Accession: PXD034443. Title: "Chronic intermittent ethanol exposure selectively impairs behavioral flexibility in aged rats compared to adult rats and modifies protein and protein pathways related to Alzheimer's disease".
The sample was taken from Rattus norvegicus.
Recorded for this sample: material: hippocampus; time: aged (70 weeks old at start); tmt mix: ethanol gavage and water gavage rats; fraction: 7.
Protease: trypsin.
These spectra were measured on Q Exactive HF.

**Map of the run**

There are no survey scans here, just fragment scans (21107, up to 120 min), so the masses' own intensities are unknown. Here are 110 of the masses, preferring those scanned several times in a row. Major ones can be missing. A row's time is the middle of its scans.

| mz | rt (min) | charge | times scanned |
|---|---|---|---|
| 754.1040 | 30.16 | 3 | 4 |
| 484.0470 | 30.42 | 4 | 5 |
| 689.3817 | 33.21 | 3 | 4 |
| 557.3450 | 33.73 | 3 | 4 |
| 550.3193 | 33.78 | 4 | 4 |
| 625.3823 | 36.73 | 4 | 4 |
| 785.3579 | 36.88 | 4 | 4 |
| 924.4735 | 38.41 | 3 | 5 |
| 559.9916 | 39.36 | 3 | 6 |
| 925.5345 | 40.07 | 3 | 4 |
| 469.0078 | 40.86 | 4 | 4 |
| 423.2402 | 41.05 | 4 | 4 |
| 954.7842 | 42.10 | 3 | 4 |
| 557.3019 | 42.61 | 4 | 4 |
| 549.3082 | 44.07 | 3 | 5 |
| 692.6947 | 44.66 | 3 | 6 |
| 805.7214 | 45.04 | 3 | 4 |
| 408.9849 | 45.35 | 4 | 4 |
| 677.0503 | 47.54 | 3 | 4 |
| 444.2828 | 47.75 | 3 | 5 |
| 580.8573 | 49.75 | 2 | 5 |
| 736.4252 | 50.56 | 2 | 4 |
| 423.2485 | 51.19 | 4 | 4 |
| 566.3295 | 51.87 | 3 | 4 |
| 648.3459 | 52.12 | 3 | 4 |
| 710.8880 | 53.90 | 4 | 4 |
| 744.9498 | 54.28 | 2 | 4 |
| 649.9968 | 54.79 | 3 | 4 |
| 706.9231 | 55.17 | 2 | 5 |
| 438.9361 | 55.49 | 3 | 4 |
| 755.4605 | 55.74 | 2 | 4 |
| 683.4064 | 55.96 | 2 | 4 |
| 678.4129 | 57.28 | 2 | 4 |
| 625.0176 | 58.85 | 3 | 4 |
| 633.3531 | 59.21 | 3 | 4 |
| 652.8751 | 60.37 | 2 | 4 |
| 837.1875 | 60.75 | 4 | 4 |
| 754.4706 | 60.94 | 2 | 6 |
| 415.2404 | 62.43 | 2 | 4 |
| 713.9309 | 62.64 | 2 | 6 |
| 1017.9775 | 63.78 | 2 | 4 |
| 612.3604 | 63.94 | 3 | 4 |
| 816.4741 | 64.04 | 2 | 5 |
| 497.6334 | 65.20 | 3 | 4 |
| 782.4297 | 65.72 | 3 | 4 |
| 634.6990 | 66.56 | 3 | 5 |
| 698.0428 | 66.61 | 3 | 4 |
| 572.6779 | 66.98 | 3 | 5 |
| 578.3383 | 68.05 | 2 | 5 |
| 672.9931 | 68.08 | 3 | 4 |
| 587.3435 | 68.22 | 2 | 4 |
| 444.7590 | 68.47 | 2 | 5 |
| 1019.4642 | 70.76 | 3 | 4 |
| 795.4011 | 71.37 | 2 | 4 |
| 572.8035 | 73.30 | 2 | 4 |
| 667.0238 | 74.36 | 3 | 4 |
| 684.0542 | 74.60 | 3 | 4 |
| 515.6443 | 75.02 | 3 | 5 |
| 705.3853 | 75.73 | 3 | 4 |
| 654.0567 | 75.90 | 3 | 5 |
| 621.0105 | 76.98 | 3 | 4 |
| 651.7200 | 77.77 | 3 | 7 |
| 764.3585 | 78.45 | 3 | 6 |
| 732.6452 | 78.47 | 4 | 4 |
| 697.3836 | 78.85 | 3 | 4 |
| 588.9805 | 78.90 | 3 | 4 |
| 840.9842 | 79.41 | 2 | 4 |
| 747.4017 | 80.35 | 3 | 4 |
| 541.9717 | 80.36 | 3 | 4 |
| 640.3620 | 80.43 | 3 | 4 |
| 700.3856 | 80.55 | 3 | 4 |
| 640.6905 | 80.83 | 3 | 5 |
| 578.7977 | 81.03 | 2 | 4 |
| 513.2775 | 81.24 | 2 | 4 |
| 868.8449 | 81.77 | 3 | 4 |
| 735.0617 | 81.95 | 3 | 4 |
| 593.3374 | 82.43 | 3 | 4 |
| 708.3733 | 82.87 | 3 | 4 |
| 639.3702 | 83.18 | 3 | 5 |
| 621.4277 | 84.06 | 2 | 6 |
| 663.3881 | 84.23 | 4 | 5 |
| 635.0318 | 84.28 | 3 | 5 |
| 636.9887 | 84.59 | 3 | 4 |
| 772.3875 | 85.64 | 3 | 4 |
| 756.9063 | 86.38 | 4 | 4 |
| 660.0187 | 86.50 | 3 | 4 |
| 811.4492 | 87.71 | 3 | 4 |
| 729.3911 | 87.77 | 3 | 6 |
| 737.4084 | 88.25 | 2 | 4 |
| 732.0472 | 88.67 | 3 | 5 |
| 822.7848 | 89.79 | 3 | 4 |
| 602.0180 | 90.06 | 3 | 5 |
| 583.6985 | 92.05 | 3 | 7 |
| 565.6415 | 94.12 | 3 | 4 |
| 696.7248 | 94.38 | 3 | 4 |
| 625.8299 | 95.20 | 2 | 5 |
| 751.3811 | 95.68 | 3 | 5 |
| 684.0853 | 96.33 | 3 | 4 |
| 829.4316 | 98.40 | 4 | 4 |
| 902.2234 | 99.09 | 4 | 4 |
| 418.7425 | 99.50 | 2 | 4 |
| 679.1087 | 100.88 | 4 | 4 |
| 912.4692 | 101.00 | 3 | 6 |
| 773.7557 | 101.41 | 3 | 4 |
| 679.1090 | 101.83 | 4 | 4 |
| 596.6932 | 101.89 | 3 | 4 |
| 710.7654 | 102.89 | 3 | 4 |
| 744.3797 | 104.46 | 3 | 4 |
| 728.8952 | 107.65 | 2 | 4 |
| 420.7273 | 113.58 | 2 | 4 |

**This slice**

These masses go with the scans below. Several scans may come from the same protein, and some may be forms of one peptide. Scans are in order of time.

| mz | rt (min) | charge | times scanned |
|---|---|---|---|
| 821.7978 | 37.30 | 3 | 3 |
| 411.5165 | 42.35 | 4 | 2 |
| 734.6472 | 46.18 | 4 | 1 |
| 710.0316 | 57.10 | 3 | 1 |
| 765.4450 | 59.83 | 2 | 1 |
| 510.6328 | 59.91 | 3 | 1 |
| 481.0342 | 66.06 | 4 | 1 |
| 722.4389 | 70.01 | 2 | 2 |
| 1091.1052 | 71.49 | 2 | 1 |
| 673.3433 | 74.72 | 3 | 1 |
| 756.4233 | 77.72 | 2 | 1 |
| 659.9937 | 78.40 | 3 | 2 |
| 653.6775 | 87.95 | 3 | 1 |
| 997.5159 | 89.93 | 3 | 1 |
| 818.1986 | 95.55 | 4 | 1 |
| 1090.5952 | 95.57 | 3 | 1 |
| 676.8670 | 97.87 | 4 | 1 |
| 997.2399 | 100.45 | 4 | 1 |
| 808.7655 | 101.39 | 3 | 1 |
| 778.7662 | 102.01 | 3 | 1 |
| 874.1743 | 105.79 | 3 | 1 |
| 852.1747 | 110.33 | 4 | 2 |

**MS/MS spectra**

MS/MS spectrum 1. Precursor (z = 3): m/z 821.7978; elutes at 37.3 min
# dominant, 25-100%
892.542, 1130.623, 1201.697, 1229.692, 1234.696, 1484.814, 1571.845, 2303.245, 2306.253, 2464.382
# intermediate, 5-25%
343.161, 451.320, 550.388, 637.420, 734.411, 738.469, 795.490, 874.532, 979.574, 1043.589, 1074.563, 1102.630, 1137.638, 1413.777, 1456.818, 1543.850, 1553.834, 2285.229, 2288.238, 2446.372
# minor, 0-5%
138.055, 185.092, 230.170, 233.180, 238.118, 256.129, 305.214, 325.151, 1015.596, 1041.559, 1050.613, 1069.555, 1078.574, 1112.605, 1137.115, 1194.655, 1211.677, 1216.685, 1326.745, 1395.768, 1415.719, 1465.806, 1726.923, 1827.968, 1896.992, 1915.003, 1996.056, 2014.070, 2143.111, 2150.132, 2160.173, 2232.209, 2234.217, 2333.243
Peak assignments: y1 451.320, y2 550.388, y3 637.420, y4 738.469, y5 795.490, y6 892.542, y7 979.574, y8 1050.613, y9 1137.638, y10 1234.696, b8 1043.589, b9 1130.623, b10 1229.692, b11 1326.745, b12 1413.777, b13 1484.814, b14 1571.845, y6-H2O 874.532, y10-H2O 1216.685, b9-H2O 1112.605, b10-H2O 1211.677, b12-H2O 1395.768, b14-H2O 1553.834, b19-NH3 1996.056, a8 1015.596, a9 1102.630, a10 1201.697, a13 1456.818, a14 1543.850, internal PS 185.092, internal PAS-H2O 238.118, internal PAS 256.129, internal PSAS 343.161, cleaved tag 305.214
Candidate: [TMTpro]-TQGR[Methyl]GGPASVPSASPGTSVK[TMTpro]
Posterior probability: 80%
Alternatives: none in contention

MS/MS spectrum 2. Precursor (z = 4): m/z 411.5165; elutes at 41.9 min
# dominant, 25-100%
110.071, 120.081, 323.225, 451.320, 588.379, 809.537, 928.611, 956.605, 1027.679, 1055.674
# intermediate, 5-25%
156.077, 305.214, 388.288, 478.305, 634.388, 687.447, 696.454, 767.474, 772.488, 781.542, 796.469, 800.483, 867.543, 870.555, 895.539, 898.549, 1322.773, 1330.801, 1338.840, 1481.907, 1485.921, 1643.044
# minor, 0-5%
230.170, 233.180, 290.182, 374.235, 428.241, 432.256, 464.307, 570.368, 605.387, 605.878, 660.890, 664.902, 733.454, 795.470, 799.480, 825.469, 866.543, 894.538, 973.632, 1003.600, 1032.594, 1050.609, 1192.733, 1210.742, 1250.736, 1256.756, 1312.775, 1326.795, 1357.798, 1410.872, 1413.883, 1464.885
Peak assignments: none made
Candidate: no confident match

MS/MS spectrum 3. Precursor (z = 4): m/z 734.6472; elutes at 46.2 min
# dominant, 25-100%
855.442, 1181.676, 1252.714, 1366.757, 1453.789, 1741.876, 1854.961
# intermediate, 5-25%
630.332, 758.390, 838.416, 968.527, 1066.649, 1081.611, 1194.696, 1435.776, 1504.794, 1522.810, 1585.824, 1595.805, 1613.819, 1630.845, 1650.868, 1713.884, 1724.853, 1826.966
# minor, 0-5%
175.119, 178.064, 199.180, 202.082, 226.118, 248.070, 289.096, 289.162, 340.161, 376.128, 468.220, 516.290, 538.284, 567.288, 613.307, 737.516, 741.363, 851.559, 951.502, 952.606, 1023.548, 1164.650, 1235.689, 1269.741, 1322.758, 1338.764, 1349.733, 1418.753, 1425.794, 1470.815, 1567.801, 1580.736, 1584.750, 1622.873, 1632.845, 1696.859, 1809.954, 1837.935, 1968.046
Peak assignments: y1 175.119, y2 289.162, y4 516.290, y5 630.332, y6 758.390, y7 855.442, y8 968.527, y9 1081.611, y10 1194.696, y11 1322.758, b1 737.516, b2 851.559, b3 952.606, b4 1066.649, b5 1181.676, b6 1252.714, b7 1366.757, b8 1453.789, b9 1613.819, b10 1741.876, b11 1854.961, b12 1968.046, y5-NH3 613.307, y6-NH3 741.363, y7-NH3 838.416, y8-NH3 951.502, b5-NH3 1164.650, b6-NH3 1235.689, b7-NH3 1349.733, b8-H2O 1435.776, b9-H2O 1595.805, b10-NH3 1724.853, b11-NH3 1837.935, a7 1338.764, a8 1425.794, a9 1585.824, a10 1713.884, a11 1826.966, internal NS 202.082, internal PQ 226.118, internal SC[Carbamidomethyl] 248.070, internal C[Carbamidomethyl]Q 289.096, internal PQN 340.161, internal SC[Carbamidomethyl]Q 376.128, internal PQNQ 468.220, internal PQNQV 567.288
Candidate: [TMTpro]-K[TMTpro]NTNDANSC[Carbamidomethyl]QIIIPQNQVNR
Posterior probability: 99%
Alternatives: none in contention

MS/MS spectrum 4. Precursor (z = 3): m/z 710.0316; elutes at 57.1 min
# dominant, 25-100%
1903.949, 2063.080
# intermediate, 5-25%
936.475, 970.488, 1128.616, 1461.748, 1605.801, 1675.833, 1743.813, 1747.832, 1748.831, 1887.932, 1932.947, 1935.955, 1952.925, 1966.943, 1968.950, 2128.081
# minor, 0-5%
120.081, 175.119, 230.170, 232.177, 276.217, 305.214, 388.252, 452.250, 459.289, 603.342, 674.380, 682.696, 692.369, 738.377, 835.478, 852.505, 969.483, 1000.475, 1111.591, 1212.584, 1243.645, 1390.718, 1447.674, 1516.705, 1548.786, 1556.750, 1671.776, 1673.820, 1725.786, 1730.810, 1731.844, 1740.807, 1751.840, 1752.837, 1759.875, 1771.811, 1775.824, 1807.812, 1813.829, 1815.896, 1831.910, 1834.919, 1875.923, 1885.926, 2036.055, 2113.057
Peak assignments: y1 175.119, y4 852.505, y6 1128.616, y7 1243.645, y8 1390.718, y9 1461.748, y10 1548.786, y11 1605.801, b1 452.250, b5 738.377, b7 1000.475, y4-NH3 835.478, y6-NH3 1111.591, b2-CH4SO 459.289, b4-CH4SO 603.342, b5-CH4SO 674.380, b7-CH4SO 936.475, b9-CH4SO 1212.584, b12-H2O 1935.955, p 2128.081, immonium F 120.081, cleaved tag 305.214
Candidate: [TMTpro]-M[Oxidation]AGSAFDFENMK[TMTpro]R
Posterior probability: 99%
Alternatives: none in contention

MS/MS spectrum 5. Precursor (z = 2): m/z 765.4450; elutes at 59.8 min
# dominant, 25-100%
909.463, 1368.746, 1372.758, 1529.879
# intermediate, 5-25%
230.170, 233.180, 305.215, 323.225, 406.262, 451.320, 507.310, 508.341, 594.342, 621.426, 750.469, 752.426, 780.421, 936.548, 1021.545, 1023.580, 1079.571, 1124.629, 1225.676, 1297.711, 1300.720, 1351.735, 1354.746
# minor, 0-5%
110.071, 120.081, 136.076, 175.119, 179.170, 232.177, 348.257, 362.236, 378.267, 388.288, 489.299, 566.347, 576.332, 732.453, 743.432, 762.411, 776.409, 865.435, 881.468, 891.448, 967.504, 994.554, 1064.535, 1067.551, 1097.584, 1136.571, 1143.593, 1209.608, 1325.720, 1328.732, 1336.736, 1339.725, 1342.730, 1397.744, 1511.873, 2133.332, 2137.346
Peak assignments: y1 451.320, y2 508.341, y3 621.426, y4 750.469, y5 936.548, y6 1023.580, y7 1124.629, b1 406.262, b2 507.310, b3 594.342, b4 780.421, b5 909.463, b7 1079.571, y4-H2O 732.453, b2-H2O 489.299, b3-H2O 576.332, b4-H2O 762.411, b5-H2O 891.448, a1 378.267, a3 566.347, a4 752.426, a5 881.468, p 1529.879, cleaved tag 305.215
Candidate: [TMTpro]-TTSWELGK[TMTpro]
Posterior probability: 99%
Alternatives: none in contention

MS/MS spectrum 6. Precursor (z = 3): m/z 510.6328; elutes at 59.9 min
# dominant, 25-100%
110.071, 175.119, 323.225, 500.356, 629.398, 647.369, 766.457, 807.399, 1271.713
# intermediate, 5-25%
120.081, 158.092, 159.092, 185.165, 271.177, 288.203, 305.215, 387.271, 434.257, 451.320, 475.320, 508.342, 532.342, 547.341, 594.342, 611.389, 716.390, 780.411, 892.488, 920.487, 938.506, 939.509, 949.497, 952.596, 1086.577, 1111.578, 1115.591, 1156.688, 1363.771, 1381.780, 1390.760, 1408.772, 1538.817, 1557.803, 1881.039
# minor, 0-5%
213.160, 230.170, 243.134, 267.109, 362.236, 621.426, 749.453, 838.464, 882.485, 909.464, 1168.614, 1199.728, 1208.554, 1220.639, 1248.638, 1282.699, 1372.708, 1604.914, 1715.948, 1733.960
The same neutral mass as scan 5, in a different charge state and at about the same time. Shared peaks include scan 5's b3, b5, y1, y2 and y3.
Peak assignments: y1 451.320, y2 508.342, y3 621.426, b3 594.342, b5 909.464, immonium W 159.092, cleaved tag 305.215
Candidate: [TMTpro]-TTSWELGK[TMTpro]
Posterior probability: 90%
Alternatives: none in contention

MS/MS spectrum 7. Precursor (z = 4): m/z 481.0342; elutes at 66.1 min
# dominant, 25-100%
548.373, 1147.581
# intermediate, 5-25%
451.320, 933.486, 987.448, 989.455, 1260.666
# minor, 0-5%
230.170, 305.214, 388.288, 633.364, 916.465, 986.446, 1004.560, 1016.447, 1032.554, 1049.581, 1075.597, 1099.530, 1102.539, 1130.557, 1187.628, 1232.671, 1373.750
Peak assignments: y1 451.320, y2 548.373, b3 633.364, b5 933.486, b6 1032.554, b7 1147.581, b8 1260.666, b9 1373.750, b5-NH3 916.465, b7-NH3 1130.557, a6 1004.560, a8 1232.671, cleaved tag 305.214
Candidate: [TMTpro]-GRDWNVDLIPK[TMTpro]
Posterior probability: 99%
Alternatives: none in contention

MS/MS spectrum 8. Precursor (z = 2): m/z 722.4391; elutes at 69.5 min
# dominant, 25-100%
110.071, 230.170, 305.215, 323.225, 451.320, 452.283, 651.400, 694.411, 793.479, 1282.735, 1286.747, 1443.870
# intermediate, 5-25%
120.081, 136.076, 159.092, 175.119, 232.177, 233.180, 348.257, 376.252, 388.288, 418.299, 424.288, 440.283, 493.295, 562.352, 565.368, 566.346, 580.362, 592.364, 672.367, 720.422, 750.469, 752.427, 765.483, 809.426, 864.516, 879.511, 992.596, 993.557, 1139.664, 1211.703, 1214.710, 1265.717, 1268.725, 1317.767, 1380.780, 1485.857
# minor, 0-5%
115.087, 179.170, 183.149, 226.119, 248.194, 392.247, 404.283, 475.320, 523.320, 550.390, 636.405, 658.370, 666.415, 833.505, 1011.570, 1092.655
Peak assignments: y1 451.320, y2 580.362, y3 651.400, y4 750.469, y5 879.511, y6 992.596, b1 452.283, b2 565.368, b3 694.411, b4 793.479, b5 864.516, b6 993.557, y2-H2O 562.352, a1 424.288, a3 666.415, a4 765.483, p 1443.870, immonium F 120.081, cleaved tag 305.215
Candidate: [TMTpro]-FLEVAEK[TMTpro]
Posterior probability: 99%
Alternatives: none in contention

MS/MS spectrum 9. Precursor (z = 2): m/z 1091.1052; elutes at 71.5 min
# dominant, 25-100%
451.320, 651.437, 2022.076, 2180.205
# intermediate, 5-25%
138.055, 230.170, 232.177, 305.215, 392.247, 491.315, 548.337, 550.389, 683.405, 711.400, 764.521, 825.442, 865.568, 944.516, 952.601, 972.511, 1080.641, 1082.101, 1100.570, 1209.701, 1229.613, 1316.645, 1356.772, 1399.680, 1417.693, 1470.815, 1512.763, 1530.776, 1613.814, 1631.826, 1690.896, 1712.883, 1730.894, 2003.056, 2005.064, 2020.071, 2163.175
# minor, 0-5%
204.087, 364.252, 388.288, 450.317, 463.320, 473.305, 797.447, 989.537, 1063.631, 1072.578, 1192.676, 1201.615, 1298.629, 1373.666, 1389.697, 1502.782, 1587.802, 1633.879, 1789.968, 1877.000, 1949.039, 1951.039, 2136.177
Peak assignments: y1 451.320, y2 550.389, y3 651.437, y4 764.521, y5 865.568, y6 952.601, y8 1209.701, y9 1356.772, y10 1470.815, y11 1633.879, y12 1690.896, y13 1789.968, b1 392.247, b2 491.315, b3 548.337, b4 711.400, b5 825.442, b6 972.511, b7 1100.570, b8 1229.613, b9 1316.645, b10 1417.693, b11 1530.776, b12 1631.826, b13 1730.894, y7-H2O 1063.631, y8-NH3 1192.676, b2-H2O 473.305, b9-H2O 1298.629, b10-H2O 1399.680, b11-H2O 1512.763, b12-H2O 1613.814, b13-H2O 1712.883, a1 364.252, a2 463.320, a4 683.405, a5 797.447, a6 944.516, a7 1072.578, a8 1201.615, a10 1389.697, a11 1502.782, p-H2O^2 1082.101, cleaved tag 305.215
Candidate: [TMTpro]-SVGYNFQESTLTVK[TMTpro]
Posterior probability: 99%
Alternatives: none in contention

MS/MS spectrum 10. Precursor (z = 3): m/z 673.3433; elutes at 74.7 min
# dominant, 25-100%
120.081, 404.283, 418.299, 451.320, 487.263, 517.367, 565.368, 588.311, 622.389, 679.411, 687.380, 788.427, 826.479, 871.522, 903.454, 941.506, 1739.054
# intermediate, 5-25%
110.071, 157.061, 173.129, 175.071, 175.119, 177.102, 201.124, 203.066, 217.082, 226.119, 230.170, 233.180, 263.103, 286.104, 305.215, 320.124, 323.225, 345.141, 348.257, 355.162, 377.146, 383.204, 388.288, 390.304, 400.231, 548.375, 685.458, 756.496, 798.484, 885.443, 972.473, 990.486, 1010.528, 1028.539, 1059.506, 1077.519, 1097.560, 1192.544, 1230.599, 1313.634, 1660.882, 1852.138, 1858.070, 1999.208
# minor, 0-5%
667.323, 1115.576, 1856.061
Peak assignments: y1 175.119, y3 400.231, y4 487.263, y5 588.311, y6 687.380, y7 788.427, y8 903.454, y9 990.486, y10 1077.519, y11 1192.544, b1 418.299, b2 565.368, b3 622.389, b4 679.411, b5 826.479, b6 941.506, b7 1028.539, b8 1115.576, b9 1230.599, y3-NH3 383.204, y8-H2O 885.443, y9-H2O 972.473, y10-H2O 1059.506, b7-H2O 1010.528, b8-H2O 1097.560, b10-H2O 1313.634, a1 390.304, a5 798.484, internal SS-H2O 157.061, internal TV-CO 173.129, internal SS 175.071, internal TV 201.124, internal N[Deamidated]S 203.066, internal DT 217.082, internal PQ 226.119, internal FN[Deamidated] 263.103, internal GFN[Deamidated] 320.124, internal GGFN[Deamidated] 377.146, immonium F 120.081, cleaved tag 305.215
Candidate: [TMTpro]-LFGGFN[Deamidated]SSDTVTSPQR
Posterior probability: 99%
Alternatives: none in contention

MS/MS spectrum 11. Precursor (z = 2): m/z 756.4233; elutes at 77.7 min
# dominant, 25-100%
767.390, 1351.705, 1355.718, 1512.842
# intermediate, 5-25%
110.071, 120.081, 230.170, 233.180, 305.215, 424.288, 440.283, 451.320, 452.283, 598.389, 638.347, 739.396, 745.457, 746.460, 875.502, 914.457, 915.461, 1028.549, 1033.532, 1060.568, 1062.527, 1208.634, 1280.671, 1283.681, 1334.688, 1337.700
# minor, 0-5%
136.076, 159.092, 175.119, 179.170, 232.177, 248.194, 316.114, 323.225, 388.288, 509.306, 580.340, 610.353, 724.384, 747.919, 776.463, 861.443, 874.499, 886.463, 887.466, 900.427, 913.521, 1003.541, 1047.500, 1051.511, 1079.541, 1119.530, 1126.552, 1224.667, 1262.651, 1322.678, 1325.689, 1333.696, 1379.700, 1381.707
Peak assignments: y1 451.320, y2 598.389, y3 745.457, y4 874.499, y5 1003.541, y6 1060.568, b1 452.283, b2 509.306, b3 638.347, b4 767.390, b5 914.457, a1 424.288, a3 610.353, a4 739.396, a5 886.463, internal GEE 316.114, immonium F 120.081, cleaved tag 305.215
Candidate: [TMTpro]-FGEEFFK[TMTpro]
Posterior probability: 99%
Alternatives: none in contention

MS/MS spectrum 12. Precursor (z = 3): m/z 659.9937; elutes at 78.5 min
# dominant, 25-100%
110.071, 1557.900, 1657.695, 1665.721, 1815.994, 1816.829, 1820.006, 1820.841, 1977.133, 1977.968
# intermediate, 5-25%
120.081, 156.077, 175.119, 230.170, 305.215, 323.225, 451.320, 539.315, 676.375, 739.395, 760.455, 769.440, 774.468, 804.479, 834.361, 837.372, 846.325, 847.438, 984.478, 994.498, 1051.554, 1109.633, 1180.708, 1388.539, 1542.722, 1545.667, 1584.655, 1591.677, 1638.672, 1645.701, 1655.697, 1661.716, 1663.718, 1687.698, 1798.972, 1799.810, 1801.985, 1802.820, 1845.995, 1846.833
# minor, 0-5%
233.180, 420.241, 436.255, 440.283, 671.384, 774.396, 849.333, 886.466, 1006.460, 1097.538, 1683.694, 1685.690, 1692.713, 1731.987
Peak assignments: y1 451.320, y5 994.498, y11 1542.722, b1 436.255, b7 984.478, p 1977.968, immonium F 120.081, cleaved tag 305.215
Candidate: [TMTpro]-MAGSAFDFENMK[TMTpro] and a sodium ion in place of a proton (+21.982 Da), position not fixed by the fragments
Posterior probability: 35%
Alternatives: none in contention

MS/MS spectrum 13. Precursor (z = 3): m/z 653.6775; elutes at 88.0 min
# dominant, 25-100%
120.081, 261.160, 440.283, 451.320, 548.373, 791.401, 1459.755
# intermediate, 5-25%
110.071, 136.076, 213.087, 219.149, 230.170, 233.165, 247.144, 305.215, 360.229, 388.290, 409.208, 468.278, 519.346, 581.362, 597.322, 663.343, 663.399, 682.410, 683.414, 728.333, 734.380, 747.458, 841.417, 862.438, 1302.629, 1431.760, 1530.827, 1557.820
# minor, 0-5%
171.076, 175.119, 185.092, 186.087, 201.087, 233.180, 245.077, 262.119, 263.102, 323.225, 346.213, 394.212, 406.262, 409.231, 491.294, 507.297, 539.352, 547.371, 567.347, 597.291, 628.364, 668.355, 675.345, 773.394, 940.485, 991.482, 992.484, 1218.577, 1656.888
Peak assignments: y1 451.320, y2 548.373, y3 663.399, b2 261.160, b3 360.229, b4 507.297, y11-H2O^2 791.401, y12-NH3^2 841.417, a2 233.165, internal DP-CO 185.092, internal AN 186.087, internal DP 213.087, internal VF-CO 219.149, internal DE 245.077, internal VF 247.144, internal NF 262.119, internal FD 263.102, internal VFV 346.213, immonium F 120.081, cleaved tag 305.215
Candidate: FLVFVANFDENDPK[TMTpro]
Posterior probability: 85%
Alternatives: none in contention

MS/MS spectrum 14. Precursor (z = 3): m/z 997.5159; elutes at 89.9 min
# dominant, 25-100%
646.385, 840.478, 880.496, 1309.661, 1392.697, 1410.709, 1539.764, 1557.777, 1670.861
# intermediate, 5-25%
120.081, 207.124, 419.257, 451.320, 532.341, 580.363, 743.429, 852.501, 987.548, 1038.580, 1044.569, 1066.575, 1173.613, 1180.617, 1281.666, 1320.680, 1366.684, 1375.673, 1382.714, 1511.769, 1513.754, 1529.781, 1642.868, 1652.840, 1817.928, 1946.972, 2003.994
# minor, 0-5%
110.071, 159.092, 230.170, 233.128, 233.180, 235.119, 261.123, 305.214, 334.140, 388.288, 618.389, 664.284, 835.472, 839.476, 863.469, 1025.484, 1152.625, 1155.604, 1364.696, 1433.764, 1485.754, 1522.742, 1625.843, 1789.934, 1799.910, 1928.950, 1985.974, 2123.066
Peak assignments: y1 451.320, y2 580.363, y4 840.478, y5 987.548, y6 1044.569, y7 1173.613, y8 1320.680, y9 1433.764, b1 419.257, b2 532.341, b3 646.385, b5 880.496, b6 1066.575, b7 1180.617, b8 1309.661, b9 1410.709, b10 1557.777, b11 1670.861, b12 1817.928, b13 1946.972, b14 2003.994, y7-H2O 1155.604, b5-NH3 863.469, b9-H2O 1392.697, b10-H2O 1539.764, b11-H2O 1652.840, b12-H2O 1799.910, b13-H2O 1928.950, b14-H2O 1985.974, a3 618.389, a5 852.501, a6 1038.580, a7 1152.625, a8 1281.666, a9 1382.714, a10 1529.781, a11 1642.868, a12 1789.934, internal PH-CO 207.124, internal PY-CO 233.128, internal PH 235.119, internal PY 261.123, internal FEG 334.140, internal PHWNE 664.284, immonium H 110.071, immonium F 120.081, immonium W 159.092, cleaved tag 305.214
Candidate: [TMTpro]-NLNPHWNETFLFEGFPYEK[TMTpro]
Posterior probability: 99%
Alternatives: none in contention

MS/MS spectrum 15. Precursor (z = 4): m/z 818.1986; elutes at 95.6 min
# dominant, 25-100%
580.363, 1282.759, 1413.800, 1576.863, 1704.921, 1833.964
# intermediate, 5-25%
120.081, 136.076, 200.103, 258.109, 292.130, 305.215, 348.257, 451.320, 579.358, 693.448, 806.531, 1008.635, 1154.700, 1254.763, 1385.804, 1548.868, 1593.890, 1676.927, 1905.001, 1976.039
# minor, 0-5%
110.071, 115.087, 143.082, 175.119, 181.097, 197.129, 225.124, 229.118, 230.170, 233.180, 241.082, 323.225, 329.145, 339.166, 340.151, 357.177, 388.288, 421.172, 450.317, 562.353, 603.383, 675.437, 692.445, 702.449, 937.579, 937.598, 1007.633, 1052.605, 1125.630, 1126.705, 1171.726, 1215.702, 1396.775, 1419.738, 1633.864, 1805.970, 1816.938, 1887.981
Peak assignments: y1 451.320, y2 580.363, y3 693.448, y4 806.531, y5 937.579, y6 1052.605, b3 937.598, b4 1008.635, y2-H2O 562.353, y3-H2O 675.437, b11-H2O 1887.981, internal QEA 329.145, internal QLD 357.177, internal YQE 421.172, immonium F 120.081, immonium Y 136.076, cleaved tag 305.215
Candidate: [TMTpro]-K[TMTpro]AEAFQMYQEAAQLDMLLEK[TMTpro]
Posterior probability: 90%
Alternatives: none in contention

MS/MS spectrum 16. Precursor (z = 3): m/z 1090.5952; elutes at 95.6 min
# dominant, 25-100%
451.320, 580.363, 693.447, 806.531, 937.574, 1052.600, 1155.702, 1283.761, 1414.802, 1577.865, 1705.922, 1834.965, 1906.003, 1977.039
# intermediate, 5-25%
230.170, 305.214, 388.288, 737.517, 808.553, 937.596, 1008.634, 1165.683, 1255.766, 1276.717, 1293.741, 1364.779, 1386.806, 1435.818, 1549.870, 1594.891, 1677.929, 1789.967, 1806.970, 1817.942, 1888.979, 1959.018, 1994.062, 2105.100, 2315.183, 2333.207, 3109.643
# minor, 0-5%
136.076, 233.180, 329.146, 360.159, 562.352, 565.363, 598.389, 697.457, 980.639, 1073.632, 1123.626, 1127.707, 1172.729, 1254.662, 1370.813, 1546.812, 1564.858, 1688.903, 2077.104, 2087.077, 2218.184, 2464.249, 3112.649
The same neutral mass as scan 15, in a different charge state and at about the same time. The peaks in common include that scan's b3, b4, y1, y2, y3, y4, y5 and y6.
Peak assignments: y1 451.320, y2 580.363, y3 693.447, y4 806.531, y5 937.574, y6 1052.600, y7 1165.683, y8 1293.741, y9 1364.779, y10 1435.818, y11 1564.858, b1 737.517, b2 808.553, b3 937.596, b4 1008.634, b5 1155.702, b6 1283.761, b7 1414.802, b8 1577.865, b9 1705.922, b10 1834.965, b11 1906.003, b12 1977.039, b13 2105.100, b14 2218.184, b15 2333.207, b16 2464.249, y2-H2O 562.352, y8-NH3 1276.717, b9-NH3 1688.903, b10-NH3 1817.942, b11-NH3 1888.979, b12-H2O 1959.018, b13-H2O 2087.077, b15-H2O 2315.183, a4 980.639, a5 1127.707, a6 1255.766, a7 1386.806, a8 1549.870, a9 1677.929, a10 1806.970, a13 2077.104, internal QEA 329.146, internal LDM 360.159, immonium Y 136.076, cleaved tag 305.214
Candidate: [TMTpro]-K[TMTpro]AEAFQMYQEAAQLDMLLEK[TMTpro]
Posterior probability: 99%
Alternatives: none in contention

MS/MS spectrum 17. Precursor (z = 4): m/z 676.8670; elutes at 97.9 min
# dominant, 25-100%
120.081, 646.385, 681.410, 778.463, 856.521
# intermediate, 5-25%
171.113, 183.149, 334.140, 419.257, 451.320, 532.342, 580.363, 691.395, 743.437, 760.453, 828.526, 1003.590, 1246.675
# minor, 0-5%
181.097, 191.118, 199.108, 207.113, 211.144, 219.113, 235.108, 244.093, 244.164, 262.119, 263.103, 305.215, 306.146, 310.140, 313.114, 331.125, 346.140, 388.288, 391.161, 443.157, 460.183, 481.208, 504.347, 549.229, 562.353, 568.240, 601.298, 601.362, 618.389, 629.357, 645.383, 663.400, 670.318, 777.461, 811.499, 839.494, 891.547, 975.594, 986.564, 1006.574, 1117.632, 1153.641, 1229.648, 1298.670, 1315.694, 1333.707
Peak assignments: y1 451.320, y2 580.363, y3 681.410, y4 778.463, y5 891.547, y6 1006.574, y7 1153.641, b1 419.257, b2 532.342, b3 646.385, b4 743.437, b5 856.521, b6 1003.590, b7 1117.632, b8 1246.675, b9 1333.707, y2-H2O 562.353, y3-H2O 663.400, y4-H2O 760.453, b3-NH3 629.357, b5-NH3 839.494, b6-NH3 986.564, b8-NH3 1229.648, b9-H2O 1315.694, a2 504.347, a3 618.389, a5 828.526, a6 975.594, internal PT-CO 171.113, internal PT-H2O 181.097, internal PI-CO 183.149, internal FA-CO 191.118, internal PT 199.108, internal SF-CO 207.113, internal PI 211.144, internal FA 219.113, internal SF 235.108, internal NE 244.093, internal FN 262.119, internal FD 263.103, internal SFA 306.146, internal NES-H2O 313.114, internal NES 331.125, internal AFD 334.140, internal FNE 391.161, internal FAFD 481.208, internal PIFNE 601.298, immonium F 120.081, cleaved tag 305.215
Candidate: [TMTpro]-NLNPIFNESFAFDIPTEK[TMTpro]
Posterior probability: 99%
Alternatives: none in contention

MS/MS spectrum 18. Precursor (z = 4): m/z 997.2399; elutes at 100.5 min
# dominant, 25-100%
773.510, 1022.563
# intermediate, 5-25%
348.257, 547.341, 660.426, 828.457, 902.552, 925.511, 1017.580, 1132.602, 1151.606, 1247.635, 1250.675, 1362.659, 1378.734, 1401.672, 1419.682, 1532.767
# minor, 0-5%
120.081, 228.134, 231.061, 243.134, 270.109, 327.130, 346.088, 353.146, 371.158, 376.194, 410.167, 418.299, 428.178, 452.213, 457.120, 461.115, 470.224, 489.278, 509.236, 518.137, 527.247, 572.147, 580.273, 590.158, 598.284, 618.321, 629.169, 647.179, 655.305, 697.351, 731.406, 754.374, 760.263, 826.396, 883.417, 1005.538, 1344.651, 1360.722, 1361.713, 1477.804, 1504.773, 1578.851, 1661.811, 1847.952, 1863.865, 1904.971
Peak assignments: y3 376.194, y4 489.278, y5 618.321, y6 731.406, y7 828.457, y8 925.511, y9 1022.563, y10 1151.606, y11 1250.675, y12 1378.734, y13 1477.804, y14 1578.851, y17 1847.952, y18 1904.971, b1 418.299, b2 547.341, b3 660.426, b4 773.510, b5 902.552, b6 1017.580, b7 1132.602, b8 1247.635, b9 1362.659, b10 1419.682, b11 1532.767, b12 1661.811, b14 1863.865, y9-NH3 1005.538, y12-H2O 1360.722, y12-NH3 1361.713, b9-H2O 1344.651, b10-H2O 1401.672, a11 1504.773, internal VQ 228.134, internal DD 231.061, internal EL 243.134, internal PGD 270.109, internal GPGD 327.130, internal DDD 346.088, internal PGDT 371.158, internal DDDN[Deamidated] 461.115, internal PGDTV 470.224, internal PGDTVQ 598.284, immonium F 120.081
Candidate: [TMTpro]-LELIEDDDN[Deamidated]GLESDFAGPGDTVQVEPPPLEINSR
Posterior probability: 99%
Alternatives: none in contention

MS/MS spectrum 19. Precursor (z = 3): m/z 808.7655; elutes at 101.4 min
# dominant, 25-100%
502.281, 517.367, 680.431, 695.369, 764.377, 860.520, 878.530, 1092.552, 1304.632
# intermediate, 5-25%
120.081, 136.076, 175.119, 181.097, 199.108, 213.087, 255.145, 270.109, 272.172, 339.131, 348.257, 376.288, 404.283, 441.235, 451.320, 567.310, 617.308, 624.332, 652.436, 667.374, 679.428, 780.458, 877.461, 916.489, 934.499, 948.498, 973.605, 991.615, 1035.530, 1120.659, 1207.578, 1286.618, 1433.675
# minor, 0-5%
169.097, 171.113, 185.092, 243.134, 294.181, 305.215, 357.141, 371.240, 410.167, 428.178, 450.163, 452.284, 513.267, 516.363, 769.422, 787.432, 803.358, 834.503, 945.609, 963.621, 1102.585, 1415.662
Peak assignments: y1 175.119, y2 272.172, y3 371.240, y4 502.281, y5 617.308, y6 764.377, y7 877.461, y8 948.498, y9 1035.530, y10 1092.552, y11 1207.578, y12 1304.632, y13 1433.675, b1 404.283, b2 517.367, b3 680.431, b5 878.530, b6 991.615, b7 1120.659, y2-NH3 255.145, y4-NH3^2 243.134, y12-H2O 1286.618, y13-H2O 1415.662, b5-H2O 860.520, b6-H2O 973.605, a1 376.288, a3 652.436, a6 963.621, internal PT-CO 171.113, internal PT-H2O 181.097, internal PD-CO 185.092, internal PT 199.108, internal PD 213.087, internal PDG 270.109, internal PDGS 357.141, internal PDGSA 428.178, internal PTLE 441.235, immonium F 120.081, immonium Y 136.076, cleaved tag 305.215
Candidate: [TMTpro]-VLYPTLEPDGSALFDMVPR
Posterior probability: 99%
Alternatives: none in contention

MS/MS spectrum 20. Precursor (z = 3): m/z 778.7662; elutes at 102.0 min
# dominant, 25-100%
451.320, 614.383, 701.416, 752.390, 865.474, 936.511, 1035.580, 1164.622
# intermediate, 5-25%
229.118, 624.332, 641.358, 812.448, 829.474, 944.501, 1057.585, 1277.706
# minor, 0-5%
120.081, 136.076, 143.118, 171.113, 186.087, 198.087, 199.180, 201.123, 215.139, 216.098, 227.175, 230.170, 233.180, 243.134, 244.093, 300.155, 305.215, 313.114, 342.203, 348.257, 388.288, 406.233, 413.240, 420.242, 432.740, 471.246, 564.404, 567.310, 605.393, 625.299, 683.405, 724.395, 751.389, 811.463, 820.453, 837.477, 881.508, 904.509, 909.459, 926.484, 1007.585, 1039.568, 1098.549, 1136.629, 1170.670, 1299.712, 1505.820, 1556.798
Peak assignments: y1 451.320, y2 614.383, y3 701.416, y4 829.474, y5 944.501, y6 1057.585, y7 1170.670, y8 1299.712, b1 420.242, b2 567.310, b3 624.332, b4 752.390, b5 865.474, b6 936.511, b7 1035.580, b8 1164.622, b9 1277.706, b11 1505.820, y3-H2O 683.405, y3-H2O^2 342.203, y4-H2O 811.463, y4-NH3 812.448, y4-H2O^2 406.233, y5-H2O 926.484, y6-H2O 1039.568, y8-H2O^2 641.358, a4 724.395, a5 837.477, a7 1007.585, a8 1136.629, internal AV-CO 143.118, internal AV 171.113, internal GQ 186.087, internal QS-H2O 198.087, internal LL-CO 199.180, internal VE-CO 201.123, internal EL-CO 215.139, internal QS 216.098, internal LL 227.175, internal VE 229.118, internal EL 243.134, internal DQ 244.093, internal AVE 300.155, internal LAVE 413.240, internal ELLD 471.246, immonium F 120.081, immonium Y 136.076, cleaved tag 305.215
Candidate: [TMTpro]-DFGQLAVELLDQSYK[TMTpro]
Posterior probability: 99%
Alternatives: none in contention

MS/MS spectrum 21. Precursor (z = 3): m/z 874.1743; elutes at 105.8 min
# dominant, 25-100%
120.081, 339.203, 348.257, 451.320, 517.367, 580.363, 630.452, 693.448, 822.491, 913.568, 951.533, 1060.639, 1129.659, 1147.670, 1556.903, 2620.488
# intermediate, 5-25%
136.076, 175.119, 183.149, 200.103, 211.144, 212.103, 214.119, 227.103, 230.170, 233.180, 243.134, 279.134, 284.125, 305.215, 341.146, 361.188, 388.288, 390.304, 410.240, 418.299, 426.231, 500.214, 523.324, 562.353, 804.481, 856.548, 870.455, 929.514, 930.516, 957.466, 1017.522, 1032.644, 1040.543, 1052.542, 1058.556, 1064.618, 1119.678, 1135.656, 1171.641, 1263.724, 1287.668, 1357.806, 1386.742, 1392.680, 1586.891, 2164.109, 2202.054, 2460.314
Peak assignments: y1 451.320, y2 580.363, y3 693.448, y4 822.491, y5 951.533, y6 1064.618, y7 1135.656, y8 1263.724, b1 418.299, b2 517.367, b3 630.452, b5 856.548, b6 913.568, b7 1060.639, b8 1147.670, b10 1357.806, b12 1556.903, y2-H2O 562.353, y4-H2O 804.481, b8-H2O 1129.659, a1 390.304, a7 1032.644, a8 1119.678, internal LP-CO 183.149, internal QA 200.103, internal LP 211.144, internal PE 227.103, internal LE 243.134, internal PEG 284.125, internal PIQ 339.203, internal PIQA 410.240, internal PIQAL 523.324, immonium F 120.081, cleaved tag 305.215
Candidate: [TMTpro]-IVLPEGFSPIQALEELEK[TMTpro]
Posterior probability: 99%
Alternatives: none in contention

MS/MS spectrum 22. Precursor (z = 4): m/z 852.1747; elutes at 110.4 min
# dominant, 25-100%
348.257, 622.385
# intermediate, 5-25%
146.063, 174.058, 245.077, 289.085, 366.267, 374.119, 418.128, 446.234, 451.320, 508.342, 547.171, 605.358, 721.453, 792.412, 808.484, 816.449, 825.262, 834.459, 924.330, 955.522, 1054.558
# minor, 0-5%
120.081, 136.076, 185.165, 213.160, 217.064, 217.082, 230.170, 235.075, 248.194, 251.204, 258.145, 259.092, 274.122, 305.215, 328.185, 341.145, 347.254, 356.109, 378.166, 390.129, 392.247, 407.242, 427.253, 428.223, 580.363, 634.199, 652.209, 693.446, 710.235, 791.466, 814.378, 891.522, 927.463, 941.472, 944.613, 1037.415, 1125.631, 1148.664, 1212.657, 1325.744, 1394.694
Peak assignments: y1 451.320, y2 508.342, y3 622.385, y4 721.453, y5 808.484, y6 955.522, y8 1125.631, y9 1212.657, y10 1325.744, b1 174.058, b2 289.085, b3 418.128, b4 547.171, b5 710.235, b6 825.262, b7 924.330, b8 1037.415, y3-NH3 605.358, y5-NH3 791.466, y6-CH4SO 891.522, y9-CH4SO 1148.664, a1 146.063, a3 390.129, internal LSG 258.145, internal DVI 328.185, internal DEE-H2O 356.109, internal DEE 374.119, internal YDV 378.166, internal DVIV 427.253, immonium Y 136.076, cleaved tag 305.215
Candidate: [Acetyl]-MDEEYDVIVLGTGLTEC[Carbamidomethyl]ILSGIM[Oxidation]SVNGK[TMTpro]
Posterior probability: 99%
Alternatives: none in contention

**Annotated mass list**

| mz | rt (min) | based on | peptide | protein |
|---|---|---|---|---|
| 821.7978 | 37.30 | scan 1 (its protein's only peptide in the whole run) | [TMTpro]-TQGR[Methyl]GGPASVPSASPGTSVK[TMTpro] (uncertain) | Dync1li2, if the peptide is right (rests on one peptide) |
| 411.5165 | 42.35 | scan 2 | no label | - |
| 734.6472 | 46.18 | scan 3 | [TMTpro]-K[TMTpro]NTNDANSC[Carbamidomethyl]QIIIPQNQVNR | Gdi1 (or a close relative) |
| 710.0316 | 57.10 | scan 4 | [TMTpro]-M[Oxidation]AGSAFDFENMK[TMTpro]R | Gdi1 |
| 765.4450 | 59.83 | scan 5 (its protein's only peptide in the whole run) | [TMTpro]-TTSWELGK[TMTpro] | Aarsd1 (rests on one peptide) |
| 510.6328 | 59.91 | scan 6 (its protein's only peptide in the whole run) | [TMTpro]-TTSWELGK[TMTpro] | Aarsd1 (rests on one peptide) |
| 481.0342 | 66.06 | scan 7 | [TMTpro]-GRDWNVDLIPK[TMTpro] | Gdi1 (or a close relative) |
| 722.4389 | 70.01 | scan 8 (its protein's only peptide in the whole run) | [TMTpro]-FLEVAEK[TMTpro] | Samd9l (rests on one peptide) |
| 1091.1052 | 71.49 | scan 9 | [TMTpro]-SVGYNFQESTLTVK[TMTpro] | Syt7 |
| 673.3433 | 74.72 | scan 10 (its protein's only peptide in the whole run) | [TMTpro]-LFGGFN[Deamidated]SSDTVTSPQR | Src (rests on one peptide) |
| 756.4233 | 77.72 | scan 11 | [TMTpro]-FGEEFFK[TMTpro] | Gucy1a2 |
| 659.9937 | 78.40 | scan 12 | [TMTpro]-MAGSAFDFENMK[TMTpro] with a sodium ion in place of a proton (+21.982 Da); the site is not settled (only a guess) | Gdi1, if the peptide is right |
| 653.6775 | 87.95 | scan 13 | FLVFVANFDENDPK[TMTpro] | Gdi1 |
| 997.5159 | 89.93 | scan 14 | [TMTpro]-NLNPHWNETFLFEGFPYEK[TMTpro] | Syt7 |
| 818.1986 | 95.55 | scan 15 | [TMTpro]-K[TMTpro]AEAFQMYQEAAQLDMLLEK[TMTpro] | Flot1 |
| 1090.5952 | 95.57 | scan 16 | [TMTpro]-K[TMTpro]AEAFQMYQEAAQLDMLLEK[TMTpro] | Flot1 |
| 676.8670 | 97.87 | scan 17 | [TMTpro]-NLNPIFNESFAFDIPTEK[TMTpro] | Syt7 |
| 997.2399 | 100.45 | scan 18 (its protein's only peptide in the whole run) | [TMTpro]-LELIEDDDN[Deamidated]GLESDFAGPGDTVQVEPPPLEINSR | Cyld (rests on one peptide) |
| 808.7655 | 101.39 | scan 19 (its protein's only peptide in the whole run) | [TMTpro]-VLYPTLEPDGSALFDMVPR | Pcdhgb2 (rests on one peptide) |
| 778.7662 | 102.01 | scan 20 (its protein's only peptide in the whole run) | [TMTpro]-DFGQLAVELLDQSYK[TMTpro] | Trpm3 (rests on one peptide) |
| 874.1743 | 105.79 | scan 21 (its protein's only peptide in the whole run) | [TMTpro]-IVLPEGFSPIQALEELEK[TMTpro] | Wdr81 (rests on one peptide) |
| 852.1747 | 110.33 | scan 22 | [Acetyl]-MDEEYDVIVLGTGLTEC[Carbamidomethyl]ILSGIM[Oxidation]SVNGK[TMTpro] | Gdi1 |

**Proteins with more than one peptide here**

- Scans 3, 4, 7, 13 and 22: 5 peptides of Rab GDP dissociation inhibitor alpha (Gdi1, P50398). These scans cover residues 1-28, 69-79, 143-156, 309-328 and 424-436 of its 447 residues. 2 of the peptides could also come from a close relative. Scan 12 may belong here too.
- Scans 9, 14 and 17: 3 peptides of Synaptotagmin-7 (Syt7, Q62747). These scans cover residues 142-155, 195-213 and 328-345 of its 403 residues.